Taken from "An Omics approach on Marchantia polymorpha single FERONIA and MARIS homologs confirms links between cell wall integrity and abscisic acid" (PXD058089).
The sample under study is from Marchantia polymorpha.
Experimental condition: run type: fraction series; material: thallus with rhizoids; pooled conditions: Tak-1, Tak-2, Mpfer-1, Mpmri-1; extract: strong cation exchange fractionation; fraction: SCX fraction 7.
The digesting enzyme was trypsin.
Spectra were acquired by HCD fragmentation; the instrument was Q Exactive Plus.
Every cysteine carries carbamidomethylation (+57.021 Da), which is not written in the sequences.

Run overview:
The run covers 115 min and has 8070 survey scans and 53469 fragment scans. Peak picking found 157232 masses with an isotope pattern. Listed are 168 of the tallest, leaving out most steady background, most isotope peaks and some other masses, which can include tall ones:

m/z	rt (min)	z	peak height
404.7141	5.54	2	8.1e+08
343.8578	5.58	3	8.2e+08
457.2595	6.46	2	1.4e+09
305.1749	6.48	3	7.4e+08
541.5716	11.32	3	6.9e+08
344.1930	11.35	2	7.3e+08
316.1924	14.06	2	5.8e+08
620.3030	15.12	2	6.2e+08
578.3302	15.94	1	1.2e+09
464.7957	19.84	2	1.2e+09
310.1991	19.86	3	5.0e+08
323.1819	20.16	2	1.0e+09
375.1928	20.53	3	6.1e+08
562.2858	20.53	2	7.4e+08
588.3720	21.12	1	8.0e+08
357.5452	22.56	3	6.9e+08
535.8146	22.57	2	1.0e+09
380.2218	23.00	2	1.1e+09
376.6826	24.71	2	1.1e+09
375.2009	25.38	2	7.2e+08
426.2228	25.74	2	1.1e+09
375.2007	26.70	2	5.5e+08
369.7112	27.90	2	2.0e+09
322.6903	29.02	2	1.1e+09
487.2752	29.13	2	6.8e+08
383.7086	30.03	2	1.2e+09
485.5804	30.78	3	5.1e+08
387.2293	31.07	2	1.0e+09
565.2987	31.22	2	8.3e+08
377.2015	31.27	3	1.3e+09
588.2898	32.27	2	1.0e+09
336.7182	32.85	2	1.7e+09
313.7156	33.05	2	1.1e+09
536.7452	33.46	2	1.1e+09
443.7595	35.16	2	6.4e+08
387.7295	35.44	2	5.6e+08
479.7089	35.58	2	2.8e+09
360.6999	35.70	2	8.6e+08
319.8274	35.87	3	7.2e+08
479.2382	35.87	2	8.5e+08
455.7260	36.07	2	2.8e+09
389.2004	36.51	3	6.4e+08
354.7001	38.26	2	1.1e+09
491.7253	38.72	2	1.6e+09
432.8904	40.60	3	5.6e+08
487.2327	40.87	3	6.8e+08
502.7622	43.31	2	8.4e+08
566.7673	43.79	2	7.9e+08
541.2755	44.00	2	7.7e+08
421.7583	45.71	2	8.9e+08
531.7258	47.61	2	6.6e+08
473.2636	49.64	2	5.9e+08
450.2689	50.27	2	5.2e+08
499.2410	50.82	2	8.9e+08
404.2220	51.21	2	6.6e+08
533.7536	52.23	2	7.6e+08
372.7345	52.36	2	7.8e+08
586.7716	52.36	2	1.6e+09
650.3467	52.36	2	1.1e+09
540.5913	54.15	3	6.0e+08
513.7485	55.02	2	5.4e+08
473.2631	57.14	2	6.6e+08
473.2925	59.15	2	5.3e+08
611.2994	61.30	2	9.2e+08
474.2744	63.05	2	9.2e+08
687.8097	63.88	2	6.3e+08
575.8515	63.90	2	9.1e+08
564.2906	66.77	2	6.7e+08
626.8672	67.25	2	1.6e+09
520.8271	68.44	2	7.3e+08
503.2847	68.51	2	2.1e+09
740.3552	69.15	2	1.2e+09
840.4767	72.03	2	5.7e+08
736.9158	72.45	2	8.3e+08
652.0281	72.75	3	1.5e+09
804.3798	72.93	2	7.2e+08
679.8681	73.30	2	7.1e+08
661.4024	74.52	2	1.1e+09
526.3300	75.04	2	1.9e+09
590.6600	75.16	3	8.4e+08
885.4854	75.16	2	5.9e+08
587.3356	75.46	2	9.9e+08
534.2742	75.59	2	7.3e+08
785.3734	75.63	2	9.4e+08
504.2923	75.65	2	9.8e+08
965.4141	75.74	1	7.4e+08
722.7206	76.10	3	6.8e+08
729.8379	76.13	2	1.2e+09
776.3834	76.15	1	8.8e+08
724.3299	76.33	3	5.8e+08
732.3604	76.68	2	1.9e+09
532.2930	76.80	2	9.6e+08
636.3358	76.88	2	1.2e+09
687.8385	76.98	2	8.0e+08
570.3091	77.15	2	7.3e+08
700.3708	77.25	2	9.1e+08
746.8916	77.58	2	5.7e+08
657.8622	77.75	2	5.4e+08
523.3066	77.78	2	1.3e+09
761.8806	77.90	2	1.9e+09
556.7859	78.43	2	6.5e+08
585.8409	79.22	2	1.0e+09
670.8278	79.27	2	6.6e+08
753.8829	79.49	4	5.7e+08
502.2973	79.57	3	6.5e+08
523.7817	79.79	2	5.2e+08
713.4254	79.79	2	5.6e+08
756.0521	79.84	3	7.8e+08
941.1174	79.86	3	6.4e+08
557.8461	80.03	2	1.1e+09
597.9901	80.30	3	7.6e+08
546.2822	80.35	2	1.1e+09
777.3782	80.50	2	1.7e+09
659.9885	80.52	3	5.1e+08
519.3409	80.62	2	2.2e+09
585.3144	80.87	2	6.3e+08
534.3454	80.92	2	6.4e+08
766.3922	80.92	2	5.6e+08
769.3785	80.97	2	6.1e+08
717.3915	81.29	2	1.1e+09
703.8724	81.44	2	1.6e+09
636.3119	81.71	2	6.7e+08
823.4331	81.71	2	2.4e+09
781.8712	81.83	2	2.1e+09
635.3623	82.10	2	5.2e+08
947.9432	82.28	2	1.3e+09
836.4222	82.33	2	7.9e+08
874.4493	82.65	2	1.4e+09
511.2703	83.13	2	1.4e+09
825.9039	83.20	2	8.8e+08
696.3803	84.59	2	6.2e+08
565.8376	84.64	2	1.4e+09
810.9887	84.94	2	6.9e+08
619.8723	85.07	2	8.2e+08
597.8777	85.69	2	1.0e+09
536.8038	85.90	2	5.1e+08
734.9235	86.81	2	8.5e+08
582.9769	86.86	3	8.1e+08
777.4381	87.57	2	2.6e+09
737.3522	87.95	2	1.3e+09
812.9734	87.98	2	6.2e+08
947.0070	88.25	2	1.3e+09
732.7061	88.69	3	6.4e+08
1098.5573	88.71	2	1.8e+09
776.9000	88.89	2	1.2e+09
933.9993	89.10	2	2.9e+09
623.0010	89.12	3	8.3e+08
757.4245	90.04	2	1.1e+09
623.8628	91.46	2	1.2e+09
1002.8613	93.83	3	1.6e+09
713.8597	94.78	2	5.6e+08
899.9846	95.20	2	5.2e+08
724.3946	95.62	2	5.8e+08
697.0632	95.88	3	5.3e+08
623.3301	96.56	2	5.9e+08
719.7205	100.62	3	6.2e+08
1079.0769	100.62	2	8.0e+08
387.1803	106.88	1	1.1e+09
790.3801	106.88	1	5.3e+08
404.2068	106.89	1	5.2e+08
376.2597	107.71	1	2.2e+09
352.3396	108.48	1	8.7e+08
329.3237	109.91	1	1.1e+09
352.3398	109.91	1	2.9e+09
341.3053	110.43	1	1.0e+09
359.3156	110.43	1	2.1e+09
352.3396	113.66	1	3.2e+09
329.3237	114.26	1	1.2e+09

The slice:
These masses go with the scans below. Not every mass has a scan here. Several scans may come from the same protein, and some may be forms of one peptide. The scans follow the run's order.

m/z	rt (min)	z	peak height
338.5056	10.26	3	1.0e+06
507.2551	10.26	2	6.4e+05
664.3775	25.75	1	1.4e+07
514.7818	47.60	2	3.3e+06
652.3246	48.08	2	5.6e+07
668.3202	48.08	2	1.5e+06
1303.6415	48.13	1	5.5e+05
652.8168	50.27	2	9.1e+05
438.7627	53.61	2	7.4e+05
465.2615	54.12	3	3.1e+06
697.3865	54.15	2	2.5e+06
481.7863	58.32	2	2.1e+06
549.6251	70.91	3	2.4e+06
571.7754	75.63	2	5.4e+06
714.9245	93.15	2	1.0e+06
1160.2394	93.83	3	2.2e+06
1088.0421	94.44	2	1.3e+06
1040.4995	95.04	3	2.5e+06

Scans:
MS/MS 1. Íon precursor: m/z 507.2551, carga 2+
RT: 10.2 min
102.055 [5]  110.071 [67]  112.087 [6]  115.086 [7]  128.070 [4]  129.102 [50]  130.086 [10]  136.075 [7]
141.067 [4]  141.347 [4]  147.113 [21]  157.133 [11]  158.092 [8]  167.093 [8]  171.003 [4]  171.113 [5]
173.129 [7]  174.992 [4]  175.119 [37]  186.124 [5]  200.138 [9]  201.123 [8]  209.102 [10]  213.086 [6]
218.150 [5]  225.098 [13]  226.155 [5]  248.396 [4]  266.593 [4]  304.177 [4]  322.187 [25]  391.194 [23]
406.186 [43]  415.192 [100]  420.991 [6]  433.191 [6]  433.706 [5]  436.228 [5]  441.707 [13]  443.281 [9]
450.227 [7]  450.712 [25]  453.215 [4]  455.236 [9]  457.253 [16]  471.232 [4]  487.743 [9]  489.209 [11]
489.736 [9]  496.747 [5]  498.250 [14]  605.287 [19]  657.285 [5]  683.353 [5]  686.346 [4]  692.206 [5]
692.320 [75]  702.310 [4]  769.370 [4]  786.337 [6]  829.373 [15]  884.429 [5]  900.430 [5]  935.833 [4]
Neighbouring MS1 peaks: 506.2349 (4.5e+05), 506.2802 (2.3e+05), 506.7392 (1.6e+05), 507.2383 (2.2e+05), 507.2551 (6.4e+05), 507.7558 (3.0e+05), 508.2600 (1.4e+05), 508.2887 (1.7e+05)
Proposed peptide: LAHSVDSER - 0.99
Protein: Uncharacterized protein (AXG93_4079s1300, A0A176VT94)
Peaks accounted for:
102.055 [5][imm. E]  110.071 [67][imm. H]  112.087 [6][imm. R-17]  115.086 [7][unknown]  128.070 [4][unknown]  129.102 [50][unknown]  130.086 [10][unknown]  136.075 [7][unknown]
141.067 [4][unknown]  141.347 [4][unknown]  147.113 [21][unknown]  157.133 [11][a2]  158.092 [8][y1-17]  167.093 [8][unknown]  171.003 [4][unknown]  171.113 [5][unknown]
173.129 [7][unknown]  174.992 [4][unknown]  175.119 [37][y1]  186.124 [5][unknown]  200.138 [9][unknown]  201.123 [8][unknown]  209.102 [10][AH internal]  213.086 [6][unknown]
218.150 [5][unknown]  225.098 [13][HS internal]  226.155 [5][unknown]  248.396 [4][unknown]  266.593 [4][unknown]  304.177 [4][b3-18]  322.187 [25][b3]  391.194 [23][y3]
406.186 [43][y7-18^2]  415.192 [100][y7^2]  420.991 [6][unknown]  433.191 [6][unknown]  433.706 [5][unknown]  436.228 [5][unknown]  441.707 [13][y8-18^2]  443.281 [9][unknown]
450.227 [7][unknown]  450.712 [25][y8^2]  453.215 [4][unknown]  455.236 [9][unknown]  457.253 [16][unknown]  471.232 [4][unknown]  487.743 [9][unknown]  489.209 [11][unknown]
489.736 [9][unknown]  496.747 [5][unknown]  498.250 [14][p-18^2]  605.287 [19][y5]  657.285 [5][unknown]  683.353 [5][unknown]  686.346 [4][unknown]  692.206 [5][unknown]
692.320 [75][y6]  702.310 [4][unknown]  769.370 [4][unknown]  786.337 [6][unknown]  829.373 [15][y7]  884.429 [5][unknown]  900.430 [5][unknown]  935.833 [4][unknown]

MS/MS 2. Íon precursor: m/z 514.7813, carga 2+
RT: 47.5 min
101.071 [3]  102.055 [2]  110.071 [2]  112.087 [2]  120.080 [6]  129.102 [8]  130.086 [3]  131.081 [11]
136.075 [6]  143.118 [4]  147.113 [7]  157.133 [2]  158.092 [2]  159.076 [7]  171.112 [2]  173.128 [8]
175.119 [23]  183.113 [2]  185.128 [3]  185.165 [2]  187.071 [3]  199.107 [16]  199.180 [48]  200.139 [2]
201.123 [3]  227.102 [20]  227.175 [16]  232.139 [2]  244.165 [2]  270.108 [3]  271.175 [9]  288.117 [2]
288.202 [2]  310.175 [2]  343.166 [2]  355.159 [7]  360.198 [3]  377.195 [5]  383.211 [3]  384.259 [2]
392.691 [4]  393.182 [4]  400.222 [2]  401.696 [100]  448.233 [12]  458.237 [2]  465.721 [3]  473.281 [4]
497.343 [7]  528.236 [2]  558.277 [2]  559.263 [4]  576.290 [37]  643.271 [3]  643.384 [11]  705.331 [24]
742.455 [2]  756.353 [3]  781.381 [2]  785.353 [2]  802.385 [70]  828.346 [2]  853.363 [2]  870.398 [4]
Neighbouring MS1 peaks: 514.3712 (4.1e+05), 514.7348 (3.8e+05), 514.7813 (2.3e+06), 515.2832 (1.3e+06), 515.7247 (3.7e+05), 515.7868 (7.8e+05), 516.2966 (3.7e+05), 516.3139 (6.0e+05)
Proposed peptide: LLPEQAAMR - 0.99
Protein: Uncharacterized protein (Mp_4g05140, A0AAF6B6J3)
Peaks accounted for:
101.071 [3][imm. Q]  102.055 [2][imm. E]  110.071 [2][unknown]  112.087 [2][imm. R-17]  120.080 [6][unknown]  129.102 [8][unknown]  130.086 [3][unknown]  131.081 [11][unknown]
136.075 [6][unknown]  143.118 [4][unknown]  147.113 [7][unknown]  157.133 [2][unknown]  158.092 [2][y1-17]  159.076 [7][unknown]  171.112 [2][unknown]  173.128 [8][unknown]
175.119 [23][y1]  183.113 [2][unknown]  185.128 [3][unknown]  185.165 [2][unknown]  187.071 [3][unknown]  199.107 [16][PE-28 internal]  199.180 [48][a2]  200.139 [2][unknown]
201.123 [3][unknown]  227.102 [20][PE internal]  227.175 [16][b2]  232.139 [2][unknown]  244.165 [2][unknown]  270.108 [3][unknown]  271.175 [9][unknown]  288.117 [2][unknown]
288.202 [2][unknown]  310.175 [2][unknown]  343.166 [2][unknown]  355.159 [7][PEQ internal]  360.198 [3][unknown]  377.195 [5][y3]  383.211 [3][unknown]  384.259 [2][unknown]
392.691 [4][y7-18^2]  393.182 [4][y7-17^2]  400.222 [2][unknown]  401.696 [100][y7^2]  448.233 [12][y4]  458.237 [2][y8^2]  465.721 [3][unknown]  473.281 [4][unknown]
497.343 [7][unknown]  528.236 [2][unknown]  558.277 [2][unknown]  559.263 [4][y5-17]  576.290 [37][y5]  643.271 [3][unknown]  643.384 [11][unknown]  705.331 [24][y6]
742.455 [2][unknown]  756.353 [3][unknown]  781.381 [2][unknown]  785.353 [2][y7-17]  802.385 [70][y7]  828.346 [2][unknown]  853.363 [2][unknown]  870.398 [4][unknown]

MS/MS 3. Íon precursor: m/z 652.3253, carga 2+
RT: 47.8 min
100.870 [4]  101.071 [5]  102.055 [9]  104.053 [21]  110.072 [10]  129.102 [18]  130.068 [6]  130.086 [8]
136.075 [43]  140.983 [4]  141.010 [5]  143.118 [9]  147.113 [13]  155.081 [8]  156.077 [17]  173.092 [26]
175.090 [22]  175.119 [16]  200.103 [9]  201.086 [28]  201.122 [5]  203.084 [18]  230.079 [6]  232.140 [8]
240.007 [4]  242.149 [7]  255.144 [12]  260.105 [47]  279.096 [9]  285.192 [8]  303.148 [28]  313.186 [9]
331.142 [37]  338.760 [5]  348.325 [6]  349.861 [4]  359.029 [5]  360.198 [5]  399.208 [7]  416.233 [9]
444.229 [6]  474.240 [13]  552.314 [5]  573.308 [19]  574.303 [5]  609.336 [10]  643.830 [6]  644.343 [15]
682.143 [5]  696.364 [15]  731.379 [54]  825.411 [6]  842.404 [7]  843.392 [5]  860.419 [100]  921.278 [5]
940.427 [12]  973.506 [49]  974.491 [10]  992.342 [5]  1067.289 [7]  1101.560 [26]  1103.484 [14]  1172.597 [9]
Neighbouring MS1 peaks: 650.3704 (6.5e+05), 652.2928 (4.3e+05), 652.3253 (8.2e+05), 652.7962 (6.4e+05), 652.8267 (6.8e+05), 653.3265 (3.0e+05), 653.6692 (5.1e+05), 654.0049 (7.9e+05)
Proposed peptide: MAGAIESAVNQGR - 0.99
Protein: Uncharacterized protein (AXG93_1712s1150, A0A176VYW6)
Peaks accounted for:
100.870 [4][unknown]  101.071 [5][imm. Q]  102.055 [9][imm. E]  104.053 [21][imm. M]  110.072 [10][unknown]  129.102 [18][unknown]  130.068 [6][unknown]  130.086 [8][unknown]
136.075 [43][unknown]  140.983 [4][unknown]  141.010 [5][unknown]  143.118 [9][unknown]  147.113 [13][unknown]  155.081 [8][unknown]  156.077 [17][unknown]  173.092 [26][unknown]
175.090 [22][a2]  175.119 [16][y1]  200.103 [9][AGA internal]  201.086 [28][unknown]  201.122 [5][unknown]  203.084 [18][b2]  230.079 [6][unknown]  232.140 [8][y2]
240.007 [4][unknown]  242.149 [7][GAI internal]  255.144 [12][unknown]  260.105 [47][b3]  279.096 [9][unknown]  285.192 [8][unknown]  303.148 [28][a4]  313.186 [9][AGAI internal]
331.142 [37][b4]  338.760 [5][unknown]  348.325 [6][unknown]  349.861 [4][unknown]  359.029 [5][unknown]  360.198 [5][y3]  399.208 [7][unknown]  416.233 [9][a5]
444.229 [6][b5]  474.240 [13][y4]  552.314 [5][unknown]  573.308 [19][y5]  574.303 [5][unknown]  609.336 [10][unknown]  643.830 [6][unknown]  644.343 [15][y6]
682.143 [5][unknown]  696.364 [15][unknown]  731.379 [54][y7]  825.411 [6][unknown]  842.404 [7][y8-18]  843.392 [5][y8-17]  860.419 [100][y8]  921.278 [5][unknown]
940.427 [12][unknown]  973.506 [49][y9]  974.491 [10][unknown]  992.342 [5][unknown]  1067.289 [7][unknown]  1101.560 [26][y11]  1103.484 [14][unknown]  1172.597 [9][y12]

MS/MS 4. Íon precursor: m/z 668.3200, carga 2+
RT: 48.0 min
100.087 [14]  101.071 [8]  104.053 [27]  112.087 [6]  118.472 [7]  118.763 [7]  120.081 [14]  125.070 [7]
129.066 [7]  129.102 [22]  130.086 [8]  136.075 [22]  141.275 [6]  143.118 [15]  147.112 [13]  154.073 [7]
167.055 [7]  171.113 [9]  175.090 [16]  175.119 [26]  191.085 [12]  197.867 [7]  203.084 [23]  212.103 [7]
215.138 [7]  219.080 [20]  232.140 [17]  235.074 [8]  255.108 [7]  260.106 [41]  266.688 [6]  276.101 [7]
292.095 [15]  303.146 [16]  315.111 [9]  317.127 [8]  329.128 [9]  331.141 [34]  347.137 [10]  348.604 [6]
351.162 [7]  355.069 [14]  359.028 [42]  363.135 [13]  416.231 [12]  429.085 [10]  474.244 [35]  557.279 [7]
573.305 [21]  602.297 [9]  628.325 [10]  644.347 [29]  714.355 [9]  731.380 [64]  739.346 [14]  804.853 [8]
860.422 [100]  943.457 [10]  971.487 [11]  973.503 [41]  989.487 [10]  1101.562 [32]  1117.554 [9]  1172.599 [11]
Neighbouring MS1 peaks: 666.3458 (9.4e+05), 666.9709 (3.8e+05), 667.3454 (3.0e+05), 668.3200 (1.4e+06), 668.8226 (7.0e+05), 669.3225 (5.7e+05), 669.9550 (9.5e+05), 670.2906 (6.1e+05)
Against scan 3, this peptide measures about 31.99 Da heavier. Recurring here: scan 3's y4, y5, y6, y7, y8, y9, y11 and y12. Shifted by that mass: that scan's b2 to 235.074, b3 to 292.095, b4 to 363.135.
Proposed peptide: M(+31.99)AGAIESAVNQGR - 0.90
Protein: Uncharacterized protein (AXG93_1712s1150, A0A176VYW6)
Peaks accounted for:
100.087 [14][unknown]  101.071 [8][imm. Q]  104.053 [27][imm. M]  112.087 [6][imm. R-17]  118.472 [7][unknown]  118.763 [7][unknown]  120.081 [14][unknown]  125.070 [7][unknown]
129.066 [7][AG internal]  129.102 [22][unknown]  130.086 [8][unknown]  136.075 [22][unknown]  141.275 [6][unknown]  143.118 [15][AV-28 internal]  147.112 [13][unknown]  154.073 [7][unknown]
167.055 [7][unknown]  171.113 [9][AV internal]  175.090 [16][unknown]  175.119 [26][y1]  191.085 [12][unknown]  197.867 [7][unknown]  203.084 [23][unknown]  212.103 [7][unknown]
215.138 [7][unknown]  219.080 [20][unknown]  232.140 [17][y2]  235.074 [8][b2]  255.108 [7][unknown]  260.106 [41][unknown]  266.688 [6][unknown]  276.101 [7][unknown]
292.095 [15][b3]  303.146 [16][unknown]  315.111 [9][unknown]  317.127 [8][unknown]  329.128 [9][unknown]  331.141 [34][unknown]  347.137 [10][unknown]  348.604 [6][unknown]
351.162 [7][unknown]  355.069 [14][unknown]  359.028 [42][unknown]  363.135 [13][b4]  416.231 [12][unknown]  429.085 [10][unknown]  474.244 [35][y4]  557.279 [7][unknown]
573.305 [21][y5]  602.297 [9][unknown]  628.325 [10][unknown]  644.347 [29][y6]  714.355 [9][y7-17]  731.380 [64][y7]  739.346 [14][unknown]  804.853 [8][unknown]
860.422 [100][y8]  943.457 [10][unknown]  971.487 [11][unknown]  973.503 [41][y9]  989.487 [10][unknown]  1101.562 [32][y11]  1117.554 [9][unknown]  1172.599 [11][y12]

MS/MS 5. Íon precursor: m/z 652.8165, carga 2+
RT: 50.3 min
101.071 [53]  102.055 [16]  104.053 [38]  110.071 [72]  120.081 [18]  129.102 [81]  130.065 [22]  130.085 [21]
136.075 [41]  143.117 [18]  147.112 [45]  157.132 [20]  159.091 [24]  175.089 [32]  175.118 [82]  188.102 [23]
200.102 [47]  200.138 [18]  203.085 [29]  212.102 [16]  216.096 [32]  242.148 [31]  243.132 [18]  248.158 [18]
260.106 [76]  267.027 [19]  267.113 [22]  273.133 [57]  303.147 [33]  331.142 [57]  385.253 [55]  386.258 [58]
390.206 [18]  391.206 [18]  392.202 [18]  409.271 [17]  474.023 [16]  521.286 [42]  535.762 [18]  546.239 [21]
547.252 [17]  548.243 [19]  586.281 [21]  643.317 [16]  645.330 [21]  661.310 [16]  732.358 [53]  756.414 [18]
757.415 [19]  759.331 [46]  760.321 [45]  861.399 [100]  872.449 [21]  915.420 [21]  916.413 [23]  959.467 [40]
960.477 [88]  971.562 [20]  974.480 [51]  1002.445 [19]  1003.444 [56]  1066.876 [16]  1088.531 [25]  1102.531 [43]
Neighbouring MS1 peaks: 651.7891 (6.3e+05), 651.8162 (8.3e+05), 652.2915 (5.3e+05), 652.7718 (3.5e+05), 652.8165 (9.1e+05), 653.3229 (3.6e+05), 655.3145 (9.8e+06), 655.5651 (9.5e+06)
Relative to scan 3, the neutral mass is about 0.98 Da heavier. Shared peaks include that scan's b2, b3, b4 and y1. Moved by the same mass: that scan's y6 to 645.330, y7 to 732.358, y8 to 861.399, y9 to 974.480, y11 to 1102.531.
Proposed peptide: MAGAIESAVN(+0.98)QGR - 0.60 or MAGAIESAVNQ(+0.98)GR - 0.35
These differ only in where the modification sits.
Protein: Uncharacterized protein (AXG93_1712s1150, A0A176VYW6)
Peaks accounted for (top candidate):
101.071 [53][imm. Q]  102.055 [16][imm. E]  104.053 [38][imm. M]  110.071 [72][unknown]  120.081 [18][unknown]  129.102 [81][unknown]  130.065 [22][unknown]  130.085 [21][unknown]
136.075 [41][unknown]  143.117 [18][unknown]  147.112 [45][unknown]  157.132 [20][unknown]  159.091 [24][unknown]  175.089 [32][a2]  175.118 [82][y1]  188.102 [23][unknown]
200.102 [47][AGA internal]  200.138 [18][unknown]  203.085 [29][b2]  212.102 [16][unknown]  216.096 [32][unknown]  242.148 [31][GAI internal]  243.132 [18][unknown]  248.158 [18][unknown]
260.106 [76][b3]  267.027 [19][unknown]  267.113 [22][unknown]  273.133 [57][unknown]  303.147 [33][a4]  331.142 [57][b4]  385.253 [55][unknown]  386.258 [58][unknown]
390.206 [18][unknown]  391.206 [18][unknown]  392.202 [18][unknown]  409.271 [17][unknown]  474.023 [16][unknown]  521.286 [42][unknown]  535.762 [18][unknown]  546.239 [21][unknown]
547.252 [17][unknown]  548.243 [19][unknown]  586.281 [21][unknown]  643.317 [16][unknown]  645.330 [21][y6]  661.310 [16][unknown]  732.358 [53][y7]  756.414 [18][unknown]
757.415 [19][unknown]  759.331 [46][unknown]  760.321 [45][unknown]  861.399 [100][y8]  872.449 [21][unknown]  915.420 [21][unknown]  916.413 [23][unknown]  959.467 [40][unknown]
960.477 [88][unknown]  971.562 [20][unknown]  974.480 [51][y9]  1002.445 [19][unknown]  1003.444 [56][unknown]  1066.876 [16][unknown]  1088.531 [25][unknown]  1102.531 [43][y11]

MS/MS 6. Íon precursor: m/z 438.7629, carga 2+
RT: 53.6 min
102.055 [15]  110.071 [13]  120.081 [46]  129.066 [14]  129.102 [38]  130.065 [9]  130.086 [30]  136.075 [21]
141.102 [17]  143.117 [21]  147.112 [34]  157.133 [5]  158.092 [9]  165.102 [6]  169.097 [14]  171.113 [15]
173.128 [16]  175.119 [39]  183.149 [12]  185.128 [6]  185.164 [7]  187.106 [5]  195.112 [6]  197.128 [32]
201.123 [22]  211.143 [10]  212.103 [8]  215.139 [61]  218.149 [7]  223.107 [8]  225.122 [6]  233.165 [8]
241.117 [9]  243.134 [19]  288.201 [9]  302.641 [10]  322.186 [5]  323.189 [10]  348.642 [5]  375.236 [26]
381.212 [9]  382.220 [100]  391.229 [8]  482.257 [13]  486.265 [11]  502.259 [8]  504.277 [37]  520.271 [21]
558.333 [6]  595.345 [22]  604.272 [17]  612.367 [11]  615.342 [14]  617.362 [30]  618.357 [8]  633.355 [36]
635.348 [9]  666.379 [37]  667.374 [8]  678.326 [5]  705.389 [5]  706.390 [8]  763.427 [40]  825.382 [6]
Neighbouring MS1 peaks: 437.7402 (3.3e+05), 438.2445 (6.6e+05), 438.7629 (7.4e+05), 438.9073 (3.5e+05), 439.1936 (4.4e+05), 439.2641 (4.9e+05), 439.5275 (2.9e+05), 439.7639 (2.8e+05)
Proposed peptide: LPALTYAK - 0.99
Protein: DNA polymerase V (AXG93_1513s1160, A0A176W9J4)
Peaks accounted for:
102.055 [15][unknown]  110.071 [13][unknown]  120.081 [46][unknown]  129.066 [14][unknown]  129.102 [38][y1-18]  130.065 [9][unknown]  130.086 [30][y1-17]  136.075 [21][imm. Y]
141.102 [17][unknown]  143.117 [21][unknown]  147.112 [34][y1]  157.133 [5][unknown]  158.092 [9][unknown]  165.102 [6][unknown]  169.097 [14][unknown]  171.113 [15][unknown]
173.128 [16][unknown]  175.119 [39][unknown]  183.149 [12][a2]  185.128 [6][unknown]  185.164 [7][unknown]  187.106 [5][unknown]  195.112 [6][unknown]  197.128 [32][unknown]
201.123 [22][y2-17]  211.143 [10][b2]  212.103 [8][unknown]  215.139 [61][unknown]  218.149 [7][y2]  223.107 [8][unknown]  225.122 [6][unknown]  233.165 [8][unknown]
241.117 [9][unknown]  243.134 [19][unknown]  288.201 [9][unknown]  302.641 [10][unknown]  322.186 [5][unknown]  323.189 [10][unknown]  348.642 [5][unknown]  375.236 [26][unknown]
381.212 [9][y3]  382.220 [100][y7^2]  391.229 [8][unknown]  482.257 [13][y4]  486.265 [11][unknown]  502.259 [8][unknown]  504.277 [37][unknown]  520.271 [21][unknown]
558.333 [6][unknown]  595.345 [22][y5]  604.272 [17][unknown]  612.367 [11][unknown]  615.342 [14][unknown]  617.362 [30][unknown]  618.357 [8][unknown]  633.355 [36][unknown]
635.348 [9][unknown]  666.379 [37][y6]  667.374 [8][unknown]  678.326 [5][unknown]  705.389 [5][unknown]  706.390 [8][unknown]  763.427 [40][y7]  825.382 [6][unknown]

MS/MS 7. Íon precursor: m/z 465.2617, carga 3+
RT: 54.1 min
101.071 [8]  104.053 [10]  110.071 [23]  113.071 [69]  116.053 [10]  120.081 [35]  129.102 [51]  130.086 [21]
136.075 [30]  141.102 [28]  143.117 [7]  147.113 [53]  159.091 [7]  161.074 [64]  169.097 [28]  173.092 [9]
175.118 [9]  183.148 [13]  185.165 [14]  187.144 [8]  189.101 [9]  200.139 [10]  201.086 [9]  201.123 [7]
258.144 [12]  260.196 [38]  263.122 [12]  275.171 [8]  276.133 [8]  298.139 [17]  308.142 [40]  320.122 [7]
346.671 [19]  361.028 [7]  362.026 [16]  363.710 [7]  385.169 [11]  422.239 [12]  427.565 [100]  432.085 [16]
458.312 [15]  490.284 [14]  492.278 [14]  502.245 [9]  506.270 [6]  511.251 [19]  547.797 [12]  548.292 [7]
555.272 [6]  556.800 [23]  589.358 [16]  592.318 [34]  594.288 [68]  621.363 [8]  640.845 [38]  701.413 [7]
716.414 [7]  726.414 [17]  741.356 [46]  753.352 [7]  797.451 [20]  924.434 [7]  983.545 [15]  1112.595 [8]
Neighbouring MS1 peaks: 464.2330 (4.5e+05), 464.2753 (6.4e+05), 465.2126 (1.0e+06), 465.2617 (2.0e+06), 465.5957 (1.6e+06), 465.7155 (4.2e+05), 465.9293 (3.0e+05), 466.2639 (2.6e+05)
Proposed peptide: IPAESVAHVTELK - 0.99
Protein: Uncharacterized protein (Mp_4g05140, A0AAF6B6J3)
Peaks accounted for:
101.071 [8][unknown]  104.053 [10][unknown]  110.071 [23][imm. H]  113.071 [69][unknown]  116.053 [10][unknown]  120.081 [35][unknown]  129.102 [51][y1-18]  130.086 [21][y1-17]
136.075 [30][unknown]  141.102 [28][unknown]  143.117 [7][unknown]  147.113 [53][y1]  159.091 [7][unknown]  161.074 [64][unknown]  169.097 [28][unknown]  173.092 [9][unknown]
175.118 [9][unknown]  183.148 [13][a2]  185.165 [14][unknown]  187.144 [8][unknown]  189.101 [9][unknown]  200.139 [10][unknown]  201.086 [9][unknown]  201.123 [7][unknown]
258.144 [12][SVA internal]  260.196 [38][y2]  263.122 [12][unknown]  275.171 [8][unknown]  276.133 [8][unknown]  298.139 [17][PAE internal]  308.142 [40][unknown]  320.122 [7][unknown]
346.671 [19][unknown]  361.028 [7][unknown]  362.026 [16][unknown]  363.710 [7][y6^2]  385.169 [11][PAES internal]  422.239 [12][unknown]  427.565 [100][y12^3]  432.085 [16][unknown]
458.312 [15][unknown]  490.284 [14][y4]  492.278 [14][y9^2]  502.245 [9][unknown]  506.270 [6][unknown]  511.251 [19][unknown]  547.797 [12][y10-18^2]  548.292 [7][y10-17^2]
555.272 [6][PAESVA internal]  556.800 [23][y10^2]  589.358 [16][y5]  592.318 [34][y11^2]  594.288 [68][unknown]  621.363 [8][unknown]  640.845 [38][y12^2]  701.413 [7][unknown]
716.414 [7][unknown]  726.414 [17][y6]  741.356 [46][unknown]  753.352 [7][unknown]  797.451 [20][y7]  924.434 [7][unknown]  983.545 [15][y9]  1112.595 [8][y10]

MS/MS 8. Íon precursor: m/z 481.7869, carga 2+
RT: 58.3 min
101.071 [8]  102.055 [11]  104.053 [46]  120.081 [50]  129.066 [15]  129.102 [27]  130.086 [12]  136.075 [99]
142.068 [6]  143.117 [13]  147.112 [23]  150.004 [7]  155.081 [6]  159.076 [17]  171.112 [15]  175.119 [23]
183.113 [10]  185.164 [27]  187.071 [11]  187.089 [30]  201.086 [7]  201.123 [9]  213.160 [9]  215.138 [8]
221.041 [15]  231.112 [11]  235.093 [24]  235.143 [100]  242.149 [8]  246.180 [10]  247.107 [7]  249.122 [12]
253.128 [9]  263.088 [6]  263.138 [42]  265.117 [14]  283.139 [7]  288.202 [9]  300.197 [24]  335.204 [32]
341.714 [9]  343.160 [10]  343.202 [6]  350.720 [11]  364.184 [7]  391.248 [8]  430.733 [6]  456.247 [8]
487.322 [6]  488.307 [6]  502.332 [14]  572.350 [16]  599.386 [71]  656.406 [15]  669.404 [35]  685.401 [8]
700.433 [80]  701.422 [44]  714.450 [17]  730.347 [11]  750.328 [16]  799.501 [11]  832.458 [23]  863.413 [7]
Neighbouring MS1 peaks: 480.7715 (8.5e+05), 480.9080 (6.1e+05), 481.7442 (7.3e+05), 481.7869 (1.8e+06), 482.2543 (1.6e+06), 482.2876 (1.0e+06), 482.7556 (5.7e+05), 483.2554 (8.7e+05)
Proposed peptide: YVTPTIIR - 0.99
Protein: Uncharacterized protein (AXG93_4079s1300, A0A176VT94)
Peaks accounted for:
101.071 [8][unknown]  102.055 [11][unknown]  104.053 [46][unknown]  120.081 [50][unknown]  129.066 [15][unknown]  129.102 [27][unknown]  130.086 [12][unknown]  136.075 [99][imm. Y]
142.068 [6][unknown]  143.117 [13][unknown]  147.112 [23][unknown]  150.004 [7][unknown]  155.081 [6][unknown]  159.076 [17][unknown]  171.112 [15][unknown]  175.119 [23][y1]
183.113 [10][VT-18 internal]  185.164 [27][unknown]  187.071 [11][unknown]  187.089 [30][unknown]  201.086 [7][unknown]  201.123 [9][VT internal]  213.160 [9][unknown]  215.138 [8][TI internal]
221.041 [15][unknown]  231.112 [11][unknown]  235.093 [24][unknown]  235.143 [100][a2]  242.149 [8][unknown]  246.180 [10][unknown]  247.107 [7][unknown]  249.122 [12][unknown]
253.128 [9][unknown]  263.088 [6][unknown]  263.138 [42][b2]  265.117 [14][unknown]  283.139 [7][unknown]  288.202 [9][y2]  300.197 [24][y5^2]  335.204 [32][unknown]
341.714 [9][y6-18^2]  343.160 [10][unknown]  343.202 [6][unknown]  350.720 [11][y6^2]  364.184 [7][b3]  391.248 [8][y7-18^2]  430.733 [6][unknown]  456.247 [8][unknown]
487.322 [6][unknown]  488.307 [6][unknown]  502.332 [14][y4]  572.350 [16][unknown]  599.386 [71][y5]  656.406 [15][unknown]  669.404 [35][unknown]  685.401 [8][unknown]
700.433 [80][y6]  701.422 [44][unknown]  714.450 [17][unknown]  730.347 [11][unknown]  750.328 [16][unknown]  799.501 [11][y7]  832.458 [23][unknown]  863.413 [7][unknown]

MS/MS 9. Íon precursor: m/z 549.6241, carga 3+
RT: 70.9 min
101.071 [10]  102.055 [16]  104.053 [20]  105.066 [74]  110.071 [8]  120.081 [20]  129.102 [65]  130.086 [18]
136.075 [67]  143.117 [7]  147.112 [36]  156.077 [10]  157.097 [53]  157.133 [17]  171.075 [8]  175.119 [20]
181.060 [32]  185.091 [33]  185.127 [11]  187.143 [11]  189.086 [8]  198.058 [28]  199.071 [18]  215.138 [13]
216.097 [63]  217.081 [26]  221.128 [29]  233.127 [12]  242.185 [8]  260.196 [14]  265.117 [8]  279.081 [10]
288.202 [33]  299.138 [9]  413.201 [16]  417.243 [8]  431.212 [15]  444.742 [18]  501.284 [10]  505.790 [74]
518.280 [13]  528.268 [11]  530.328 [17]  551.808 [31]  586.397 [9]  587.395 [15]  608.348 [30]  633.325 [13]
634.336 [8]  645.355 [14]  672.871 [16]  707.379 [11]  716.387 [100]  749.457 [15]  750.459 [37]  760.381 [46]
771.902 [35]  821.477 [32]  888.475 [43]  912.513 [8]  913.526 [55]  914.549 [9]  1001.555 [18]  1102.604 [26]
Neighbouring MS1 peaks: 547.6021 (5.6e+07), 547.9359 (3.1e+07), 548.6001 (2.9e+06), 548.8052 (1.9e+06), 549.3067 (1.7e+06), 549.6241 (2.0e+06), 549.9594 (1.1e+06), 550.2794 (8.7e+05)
Proposed peptide: SQSEITLKDDLELR - 0.99
Protein: Uncharacterized protein (AXG93_1712s1150, A0A176VYW6)
Peaks accounted for:
101.071 [10][imm. Q]  102.055 [16][imm. E]  104.053 [20][unknown]  105.066 [74][unknown]  110.071 [8][unknown]  120.081 [20][unknown]  129.102 [65][unknown]  130.086 [18][unknown]
136.075 [67][unknown]  143.117 [7][unknown]  147.112 [36][unknown]  156.077 [10][unknown]  157.097 [53][unknown]  157.133 [17][unknown]  171.075 [8][unknown]  175.119 [20][y1]
181.060 [32][unknown]  185.091 [33][unknown]  185.127 [11][unknown]  187.143 [11][unknown]  189.086 [8][unknown]  198.058 [28][unknown]  199.071 [18][b2-17]  215.138 [13][unknown]
216.097 [63][b2]  217.081 [26][unknown]  221.128 [29][unknown]  233.127 [12][unknown]  242.185 [8][unknown]  260.196 [14][unknown]  265.117 [8][unknown]  279.081 [10][unknown]
288.202 [33][y2]  299.138 [9][unknown]  413.201 [16][unknown]  417.243 [8][y3]  431.212 [15][SEIT internal]  444.742 [18][y7^2]  501.284 [10][y8^2]  505.790 [74][unknown]
518.280 [13][unknown]  528.268 [11][unknown]  530.328 [17][y4]  551.808 [31][y9^2]  586.397 [9][unknown]  587.395 [15][unknown]  608.348 [30][y10^2]  633.325 [13][unknown]
634.336 [8][unknown]  645.355 [14][y5]  672.871 [16][y11^2]  707.379 [11][y12-18^2]  716.387 [100][y12^2]  749.457 [15][unknown]  750.459 [37][unknown]  760.381 [46][y6]
771.902 [35][y13-17^2]  821.477 [32][unknown]  888.475 [43][y7]  912.513 [8][unknown]  913.526 [55][unknown]  914.549 [9][unknown]  1001.555 [18][y8]  1102.604 [26][y9]

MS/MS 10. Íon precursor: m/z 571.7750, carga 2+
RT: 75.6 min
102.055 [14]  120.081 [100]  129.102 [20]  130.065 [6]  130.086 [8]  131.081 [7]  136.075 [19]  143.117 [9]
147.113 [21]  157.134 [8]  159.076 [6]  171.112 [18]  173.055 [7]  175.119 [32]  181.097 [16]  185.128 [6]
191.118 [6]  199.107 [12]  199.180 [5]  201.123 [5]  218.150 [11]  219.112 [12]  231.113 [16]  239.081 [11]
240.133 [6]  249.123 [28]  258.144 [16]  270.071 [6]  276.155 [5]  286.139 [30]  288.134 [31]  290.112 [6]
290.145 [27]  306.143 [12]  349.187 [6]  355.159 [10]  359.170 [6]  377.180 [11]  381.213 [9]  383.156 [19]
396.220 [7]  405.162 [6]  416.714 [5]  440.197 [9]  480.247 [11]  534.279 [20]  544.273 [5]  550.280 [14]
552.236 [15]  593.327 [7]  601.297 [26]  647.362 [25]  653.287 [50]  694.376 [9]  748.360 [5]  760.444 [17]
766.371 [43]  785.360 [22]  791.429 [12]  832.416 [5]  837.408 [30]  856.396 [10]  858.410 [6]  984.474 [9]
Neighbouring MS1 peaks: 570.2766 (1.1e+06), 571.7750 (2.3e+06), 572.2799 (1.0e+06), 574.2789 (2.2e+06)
Proposed peptide: GTFALTFDDR - 0.99
Protein: DCD domain-containing protein (Mp_1g14410, A0AAF6AQ39)
Peaks accounted for:
102.055 [14][unknown]  120.081 [100][imm. F]  129.102 [20][unknown]  130.065 [6][unknown]  130.086 [8][unknown]  131.081 [7][a2]  136.075 [19][unknown]  143.117 [9][unknown]
147.113 [21][unknown]  157.134 [8][unknown]  159.076 [6][b2]  171.112 [18][unknown]  173.055 [7][unknown]  175.119 [32][y1]  181.097 [16][unknown]  185.128 [6][unknown]
191.118 [6][unknown]  199.107 [12][unknown]  199.180 [5][unknown]  201.123 [5][unknown]  218.150 [11][unknown]  219.112 [12][unknown]  231.113 [16][unknown]  239.081 [11][unknown]
240.133 [6][unknown]  249.123 [28][unknown]  258.144 [16][unknown]  270.071 [6][unknown]  276.155 [5][unknown]  286.139 [30][unknown]  288.134 [31][b3-18]  290.112 [6][unknown]
290.145 [27][y2]  306.143 [12][b3]  349.187 [6][a4]  355.159 [10][unknown]  359.170 [6][b4-18]  377.180 [11][b4]  381.213 [9][unknown]  383.156 [19][unknown]
396.220 [7][unknown]  405.162 [6][unknown]  416.714 [5][unknown]  440.197 [9][unknown]  480.247 [11][unknown]  534.279 [20][unknown]  544.273 [5][unknown]  550.280 [14][unknown]
552.236 [15][y4]  593.327 [7][unknown]  601.297 [26][unknown]  647.362 [25][unknown]  653.287 [50][y5]  694.376 [9][unknown]  748.360 [5][y6-18]  760.444 [17][unknown]
766.371 [43][y6]  785.360 [22][unknown]  791.429 [12][unknown]  832.416 [5][unknown]  837.408 [30][y7]  856.396 [10][unknown]  858.410 [6][unknown]  984.474 [9][y8]
Another precursor seems to contribute: DGLAWGYYAK/2 at m/z 572.28, with 147.113 is y1 | 173.055 is b2 | 218.150 is y2 | 286.139 is b3 | 381.213 is y3 | 544.273 is y4 | 601.297 is y5 | 858.410 is y7

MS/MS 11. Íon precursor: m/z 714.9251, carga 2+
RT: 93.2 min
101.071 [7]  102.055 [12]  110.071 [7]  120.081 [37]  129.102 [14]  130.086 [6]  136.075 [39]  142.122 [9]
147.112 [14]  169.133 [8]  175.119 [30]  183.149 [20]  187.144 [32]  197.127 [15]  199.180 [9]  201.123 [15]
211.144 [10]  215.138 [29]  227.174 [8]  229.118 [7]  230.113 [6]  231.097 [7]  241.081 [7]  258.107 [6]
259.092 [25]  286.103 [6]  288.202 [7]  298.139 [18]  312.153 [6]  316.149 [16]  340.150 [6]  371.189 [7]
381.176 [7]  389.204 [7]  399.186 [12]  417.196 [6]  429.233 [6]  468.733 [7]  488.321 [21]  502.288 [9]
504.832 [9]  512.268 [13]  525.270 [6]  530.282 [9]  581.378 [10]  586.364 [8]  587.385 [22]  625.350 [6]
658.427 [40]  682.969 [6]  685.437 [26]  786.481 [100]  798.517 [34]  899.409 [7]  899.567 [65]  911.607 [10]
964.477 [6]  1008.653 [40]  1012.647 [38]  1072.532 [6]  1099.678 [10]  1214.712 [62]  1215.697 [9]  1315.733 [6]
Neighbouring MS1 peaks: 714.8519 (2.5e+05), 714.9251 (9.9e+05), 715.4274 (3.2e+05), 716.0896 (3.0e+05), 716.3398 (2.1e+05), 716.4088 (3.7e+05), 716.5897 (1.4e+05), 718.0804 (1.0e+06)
Proposed peptide: LTN(+0.98)SLIQAVSLLR - 0.99
Protein: Uncharacterized protein (AXG93_1712s1150, A0A176VYW6)
Peaks accounted for:
101.071 [7][imm. Q]  102.055 [12][unknown]  110.071 [7][unknown]  120.081 [37][unknown]  129.102 [14][unknown]  130.086 [6][unknown]  136.075 [39][unknown]  142.122 [9][unknown]
147.112 [14][unknown]  169.133 [8][unknown]  175.119 [30][y1]  183.149 [20][unknown]  187.144 [32][a2]  197.127 [15][b2-18]  199.180 [9][LI-28 internal]  201.123 [15][SL internal]
211.144 [10][unknown]  215.138 [29][b2]  227.174 [8][LI internal]  229.118 [7][unknown]  230.113 [6][unknown]  231.097 [7][unknown]  241.081 [7][unknown]  258.107 [6][unknown]
259.092 [25][unknown]  286.103 [6][unknown]  288.202 [7][y2]  298.139 [18][N(+0.98)SL-18 internal]  312.153 [6][b3-18]  316.149 [16][N(+0.98)SL internal]  340.150 [6][unknown]  371.189 [7][unknown]
381.176 [7][unknown]  389.204 [7][a4]  399.186 [12][b4-18]  417.196 [6][b4]  429.233 [6][N(+0.98)SLI internal]  468.733 [7][unknown]  488.321 [21][y4]  502.288 [9][a5]
504.832 [9][unknown]  512.268 [13][b5-18]  525.270 [6][unknown]  530.282 [9][b5]  581.378 [10][unknown]  586.364 [8][unknown]  587.385 [22][y5]  625.350 [6][b6-18]
658.427 [40][y6]  682.969 [6][unknown]  685.437 [26][unknown]  786.481 [100][y7]  798.517 [34][unknown]  899.409 [7][unknown]  899.567 [65][y8]  911.607 [10][unknown]
964.477 [6][unknown]  1008.653 [40][unknown]  1012.647 [38][y9]  1072.532 [6][unknown]  1099.678 [10][y10]  1214.712 [62][y11]  1215.697 [9][unknown]  1315.733 [6][unknown]

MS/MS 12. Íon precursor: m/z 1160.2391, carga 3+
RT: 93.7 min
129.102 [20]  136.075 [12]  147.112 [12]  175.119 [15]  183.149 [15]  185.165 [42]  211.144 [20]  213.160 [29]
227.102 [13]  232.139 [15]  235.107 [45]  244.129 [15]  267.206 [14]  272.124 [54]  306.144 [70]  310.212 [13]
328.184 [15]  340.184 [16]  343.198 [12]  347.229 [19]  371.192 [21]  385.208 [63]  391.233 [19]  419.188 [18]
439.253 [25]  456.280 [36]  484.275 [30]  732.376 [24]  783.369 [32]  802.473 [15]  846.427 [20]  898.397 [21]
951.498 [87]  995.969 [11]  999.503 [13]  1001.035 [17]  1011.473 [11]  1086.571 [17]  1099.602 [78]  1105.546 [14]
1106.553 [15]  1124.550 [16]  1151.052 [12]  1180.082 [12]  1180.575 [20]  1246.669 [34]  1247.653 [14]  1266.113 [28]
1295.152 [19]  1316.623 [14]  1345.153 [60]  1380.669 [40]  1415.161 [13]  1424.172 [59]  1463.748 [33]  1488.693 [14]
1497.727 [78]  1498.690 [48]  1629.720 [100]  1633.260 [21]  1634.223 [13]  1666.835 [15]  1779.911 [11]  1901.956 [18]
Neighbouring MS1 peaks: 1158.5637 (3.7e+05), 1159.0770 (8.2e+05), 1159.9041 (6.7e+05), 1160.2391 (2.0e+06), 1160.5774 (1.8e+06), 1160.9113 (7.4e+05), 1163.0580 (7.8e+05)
Proposed peptide: IVDGVFSAGTGDFTESDIYEKFPAELNLDTVK picked at isotope +1 - 0.99
Protein: Uncharacterized protein (AXG93_1712s1150, A0A176VYW6)
Peaks accounted for:
129.102 [20][y1-18]  136.075 [12][imm. Y]  147.112 [12][y1]  175.119 [15][unknown]  183.149 [15][unknown]  185.165 [42][a2]  211.144 [20][unknown]  213.160 [29][b2]
227.102 [13][unknown]  232.139 [15][unknown]  235.107 [45][FS internal]  244.129 [15][unknown]  267.206 [14][unknown]  272.124 [54][VDG internal]  306.144 [70][FSA internal]  310.212 [13][unknown]
328.184 [15][b3]  340.184 [16][unknown]  343.198 [12][unknown]  347.229 [19][y3]  371.192 [21][VDGV internal]  385.208 [63][b4]  391.233 [19][unknown]  419.188 [18][unknown]
439.253 [25][unknown]  456.280 [36][a5]  484.275 [30][b5]  732.376 [24][unknown]  783.369 [32][unknown]  802.473 [15][y7]  846.427 [20][b9]  898.397 [21][unknown]
951.498 [87][unknown]  995.969 [11][unknown]  999.503 [13][unknown]  1001.035 [17][unknown]  1011.473 [11][unknown]  1086.571 [17][unknown]  1099.602 [78][y10]  1105.546 [14][unknown]
1106.553 [15][y19^2]  1124.550 [16][unknown]  1151.052 [12][unknown]  1180.082 [12][y20^2]  1180.575 [20][y20^2 iso1]  1246.669 [34][y11]  1247.653 [14][unknown]  1266.113 [28][y22^2]
1295.152 [19][unknown]  1316.623 [14][y23^2]  1345.153 [60][y24^2]  1380.669 [40][y25^2]  1415.161 [13][y26-18^2]  1424.172 [59][y26^2]  1463.748 [33][unknown]  1488.693 [14][y27-18^2]
1497.727 [78][y27^2]  1498.690 [48][unknown]  1629.720 [100][unknown]  1633.260 [21][y30^2]  1634.223 [13][unknown]  1666.835 [15][unknown]  1779.911 [11][unknown]  1901.956 [18][unknown]

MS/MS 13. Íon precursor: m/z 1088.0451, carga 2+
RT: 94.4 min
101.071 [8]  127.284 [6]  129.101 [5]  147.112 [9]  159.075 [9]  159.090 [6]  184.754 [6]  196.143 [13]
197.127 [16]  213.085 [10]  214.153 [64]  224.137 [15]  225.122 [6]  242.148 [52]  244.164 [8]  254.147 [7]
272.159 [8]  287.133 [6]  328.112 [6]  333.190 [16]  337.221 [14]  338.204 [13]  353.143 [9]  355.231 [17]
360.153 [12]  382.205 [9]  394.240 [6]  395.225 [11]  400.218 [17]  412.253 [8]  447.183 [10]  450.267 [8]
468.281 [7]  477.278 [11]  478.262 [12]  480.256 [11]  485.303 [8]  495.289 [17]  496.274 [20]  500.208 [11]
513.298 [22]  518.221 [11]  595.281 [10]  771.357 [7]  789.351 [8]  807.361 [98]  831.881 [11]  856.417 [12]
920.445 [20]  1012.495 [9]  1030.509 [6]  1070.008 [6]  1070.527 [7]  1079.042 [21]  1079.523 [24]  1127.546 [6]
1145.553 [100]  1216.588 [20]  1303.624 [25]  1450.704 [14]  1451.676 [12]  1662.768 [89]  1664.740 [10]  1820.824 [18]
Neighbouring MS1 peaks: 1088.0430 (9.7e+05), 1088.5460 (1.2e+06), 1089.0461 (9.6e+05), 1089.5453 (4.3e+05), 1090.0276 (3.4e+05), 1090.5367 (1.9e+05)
Proposed peptide: QILGTPDFSAPQLPDDFWK - 0.99
Protein: Uncharacterized protein (Mp_4g05140, A0AAF6B6J3)
Peaks accounted for:
101.071 [8][a1]  127.284 [6][unknown]  129.101 [5][y1-18]  147.112 [9][y1]  159.075 [9][GT internal]  159.090 [6][imm. W]  184.754 [6][unknown]  196.143 [13][unknown]
197.127 [16][unknown]  213.085 [10][PD internal]  214.153 [64][a2]  224.137 [15][b2-18]  225.122 [6][b2-17]  242.148 [52][b2]  244.164 [8][unknown]  254.147 [7][LGT-18 internal]
272.159 [8][LGT internal]  287.133 [6][unknown]  328.112 [6][PDD internal]  333.190 [16][y2]  337.221 [14][b3-18]  338.204 [13][b3-17]  353.143 [9][unknown]  355.231 [17][b3]
360.153 [12][PDF internal]  382.205 [9][unknown]  394.240 [6][b4-18]  395.225 [11][b4-17]  400.218 [17][unknown]  412.253 [8][b4]  447.183 [10][PDFS internal]  450.267 [8][unknown]
468.281 [7][unknown]  477.278 [11][unknown]  478.262 [12][unknown]  480.256 [11][y3]  485.303 [8][a5]  495.289 [17][b5-18]  496.274 [20][b5-17]  500.208 [11][unknown]
513.298 [22][b5]  518.221 [11][PDFSA internal]  595.281 [10][y4]  771.357 [7][unknown]  789.351 [8][y6-18]  807.361 [98][y6]  831.881 [11][y14^2]  856.417 [12][unknown]
920.445 [20][y7]  1012.495 [9][b10-18]  1030.509 [6][b10]  1070.008 [6][unknown]  1070.527 [7][unknown]  1079.042 [21][unknown]  1079.523 [24][p-17^2]  1127.546 [6][y9-18]
1145.553 [100][y9]  1216.588 [20][y10]  1303.624 [25][y11]  1450.704 [14][unknown]  1451.676 [12][unknown]  1662.768 [89][y14]  1664.740 [10][unknown]  1820.824 [18][y16]

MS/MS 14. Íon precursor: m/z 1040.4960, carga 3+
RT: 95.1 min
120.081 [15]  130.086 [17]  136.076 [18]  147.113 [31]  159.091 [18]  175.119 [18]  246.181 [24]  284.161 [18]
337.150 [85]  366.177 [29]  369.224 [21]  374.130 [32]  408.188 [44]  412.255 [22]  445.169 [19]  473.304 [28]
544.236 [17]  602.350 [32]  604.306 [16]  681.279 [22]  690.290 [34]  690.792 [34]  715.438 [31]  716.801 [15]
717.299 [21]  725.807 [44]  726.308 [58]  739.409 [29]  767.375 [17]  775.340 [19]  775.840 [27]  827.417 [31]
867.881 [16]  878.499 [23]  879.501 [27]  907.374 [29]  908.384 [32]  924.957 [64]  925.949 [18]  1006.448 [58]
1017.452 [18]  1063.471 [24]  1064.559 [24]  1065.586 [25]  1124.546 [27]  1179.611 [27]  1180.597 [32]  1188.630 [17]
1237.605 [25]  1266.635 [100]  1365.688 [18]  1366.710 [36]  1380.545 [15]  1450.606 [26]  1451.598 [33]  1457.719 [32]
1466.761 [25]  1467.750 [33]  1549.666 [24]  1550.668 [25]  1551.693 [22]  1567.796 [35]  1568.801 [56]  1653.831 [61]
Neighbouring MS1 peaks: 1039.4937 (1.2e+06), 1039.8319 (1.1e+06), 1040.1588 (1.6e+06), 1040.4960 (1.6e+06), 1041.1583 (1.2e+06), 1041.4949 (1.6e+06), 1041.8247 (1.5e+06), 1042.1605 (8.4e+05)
Proposed peptide: DLHPEEGEVGSGGDAVTTVSDWYIENIVK picked at isotope +3 - 0.99
Protein: Uncharacterized protein (Mp_4g05140, A0AAF6B6J3)
Peaks accounted for:
120.081 [15][unknown]  130.086 [17][y1-17]  136.076 [18][imm. Y]  147.113 [31][y1]  159.091 [18][imm. W]  175.119 [18][unknown]  246.181 [24][y2]  284.161 [18][unknown]
337.150 [85][unknown]  366.177 [29][b3]  369.224 [21][unknown]  374.130 [32][unknown]  408.188 [44][unknown]  412.255 [22][unknown]  445.169 [19][unknown]  473.304 [28][y4]
544.236 [17][unknown]  602.350 [32][y5]  604.306 [16][unknown]  681.279 [22][b14-18^2]  690.290 [34][b14^2]  690.792 [34][b14^2 iso1]  715.438 [31][y6]  716.801 [15][b15-18^2]
717.299 [21][b15-18^2 iso1]  725.807 [44][b15^2]  726.308 [58][b15^2 iso1]  739.409 [29][unknown]  767.375 [17][unknown]  775.340 [19][b16^2]  775.840 [27][b16^2 iso1]  827.417 [31][unknown]
867.881 [16][unknown]  878.499 [23][y7]  879.501 [27][y7 iso1]  907.374 [29][b8]  908.384 [32][b8 iso1]  924.957 [64][unknown]  925.949 [18][unknown]  1006.448 [58][b9]
1017.452 [18][unknown]  1063.471 [24][b10]  1064.559 [24][unknown]  1065.586 [25][unknown]  1124.546 [27][unknown]  1179.611 [27][y9]  1180.597 [32][unknown]  1188.630 [17][unknown]
1237.605 [25][unknown]  1266.635 [100][y10]  1365.688 [18][y11]  1366.710 [36][unknown]  1380.545 [15][unknown]  1450.606 [26][b15]  1451.598 [33][b15 iso1]  1457.719 [32][unknown]
1466.761 [25][y12]  1467.750 [33][unknown]  1549.666 [24][b16]  1550.668 [25][b16 iso1]  1551.693 [22][unknown]  1567.796 [35][y13]  1568.801 [56][y13 iso1]  1653.831 [61][unknown]

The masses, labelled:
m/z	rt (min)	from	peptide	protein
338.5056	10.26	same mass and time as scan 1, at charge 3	LAHSVDSER	Uncharacterized protein (A0A176VT94)
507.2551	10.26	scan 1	LAHSVDSER	Uncharacterized protein (A0A176VT94)
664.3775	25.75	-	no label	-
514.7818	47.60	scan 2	LLPEQAAMR	Uncharacterized protein (A0AAF6B6J3)
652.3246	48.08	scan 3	MAGAIESAVNQGR	Uncharacterized protein (A0A176VYW6)
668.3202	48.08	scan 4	M(+31.99)AGAIESAVNQGR	Uncharacterized protein (A0A176VYW6)
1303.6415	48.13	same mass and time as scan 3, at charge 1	MAGAIESAVNQGR	Uncharacterized protein (A0A176VYW6)
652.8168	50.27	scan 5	MAGAIESAVN(+0.98)QGR (site uncertain)	Uncharacterized protein (A0A176VYW6)
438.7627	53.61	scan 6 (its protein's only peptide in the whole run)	LPALTYAK	DNA polymerase V (A0A176W9J4) (rests on one peptide)
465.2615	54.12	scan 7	IPAESVAHVTELK	Uncharacterized protein (A0AAF6B6J3)
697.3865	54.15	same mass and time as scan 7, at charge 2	IPAESVAHVTELK	Uncharacterized protein (A0AAF6B6J3)
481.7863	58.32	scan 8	YVTPTIIR	Uncharacterized protein (A0A176VT94)
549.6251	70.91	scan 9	SQSEITLKDDLELR	Uncharacterized protein (A0A176VYW6)
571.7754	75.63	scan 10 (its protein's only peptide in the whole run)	GTFALTFDDR	DCD domain-containing protein (A0AAF6AQ39) (rests on one peptide)
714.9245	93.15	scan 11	LTN(+0.98)SLIQAVSLLR	Uncharacterized protein (A0A176VYW6)
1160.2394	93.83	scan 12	IVDGVFSAGTGDFTESDIYEKFPAELNLDTVK picked at isotope +1	Uncharacterized protein (A0A176VYW6)
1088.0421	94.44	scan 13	QILGTPDFSAPQLPDDFWK	Uncharacterized protein (A0AAF6B6J3)
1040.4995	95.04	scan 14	DLHPEEGEVGSGGDAVTTVSDWYIENIVK picked at isotope +3	Uncharacterized protein (A0AAF6B6J3)

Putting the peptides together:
- Scans 1 and 8: 2 peptides of Uncharacterized protein (AXG93_4079s1300, A0A176VT94). These scans cover residues 194-201 and 419-427 of its 737 residues.
- Scans 2, 7, 13 and 14: 4 peptides of Uncharacterized protein (Mp_4g05140, A0AAF6B6J3). These scans cover residues 99-117, 749-757, 898-926 and 951-963 of its 1420 residues.
- Scans 3, 4, 5, 9, 11 and 12: 4 peptides of Uncharacterized protein (AXG93_1712s1150, A0A176VYW6). These scans cover residues 708-721, 833-845, 877-908 and 921-933 of its 1023 residues.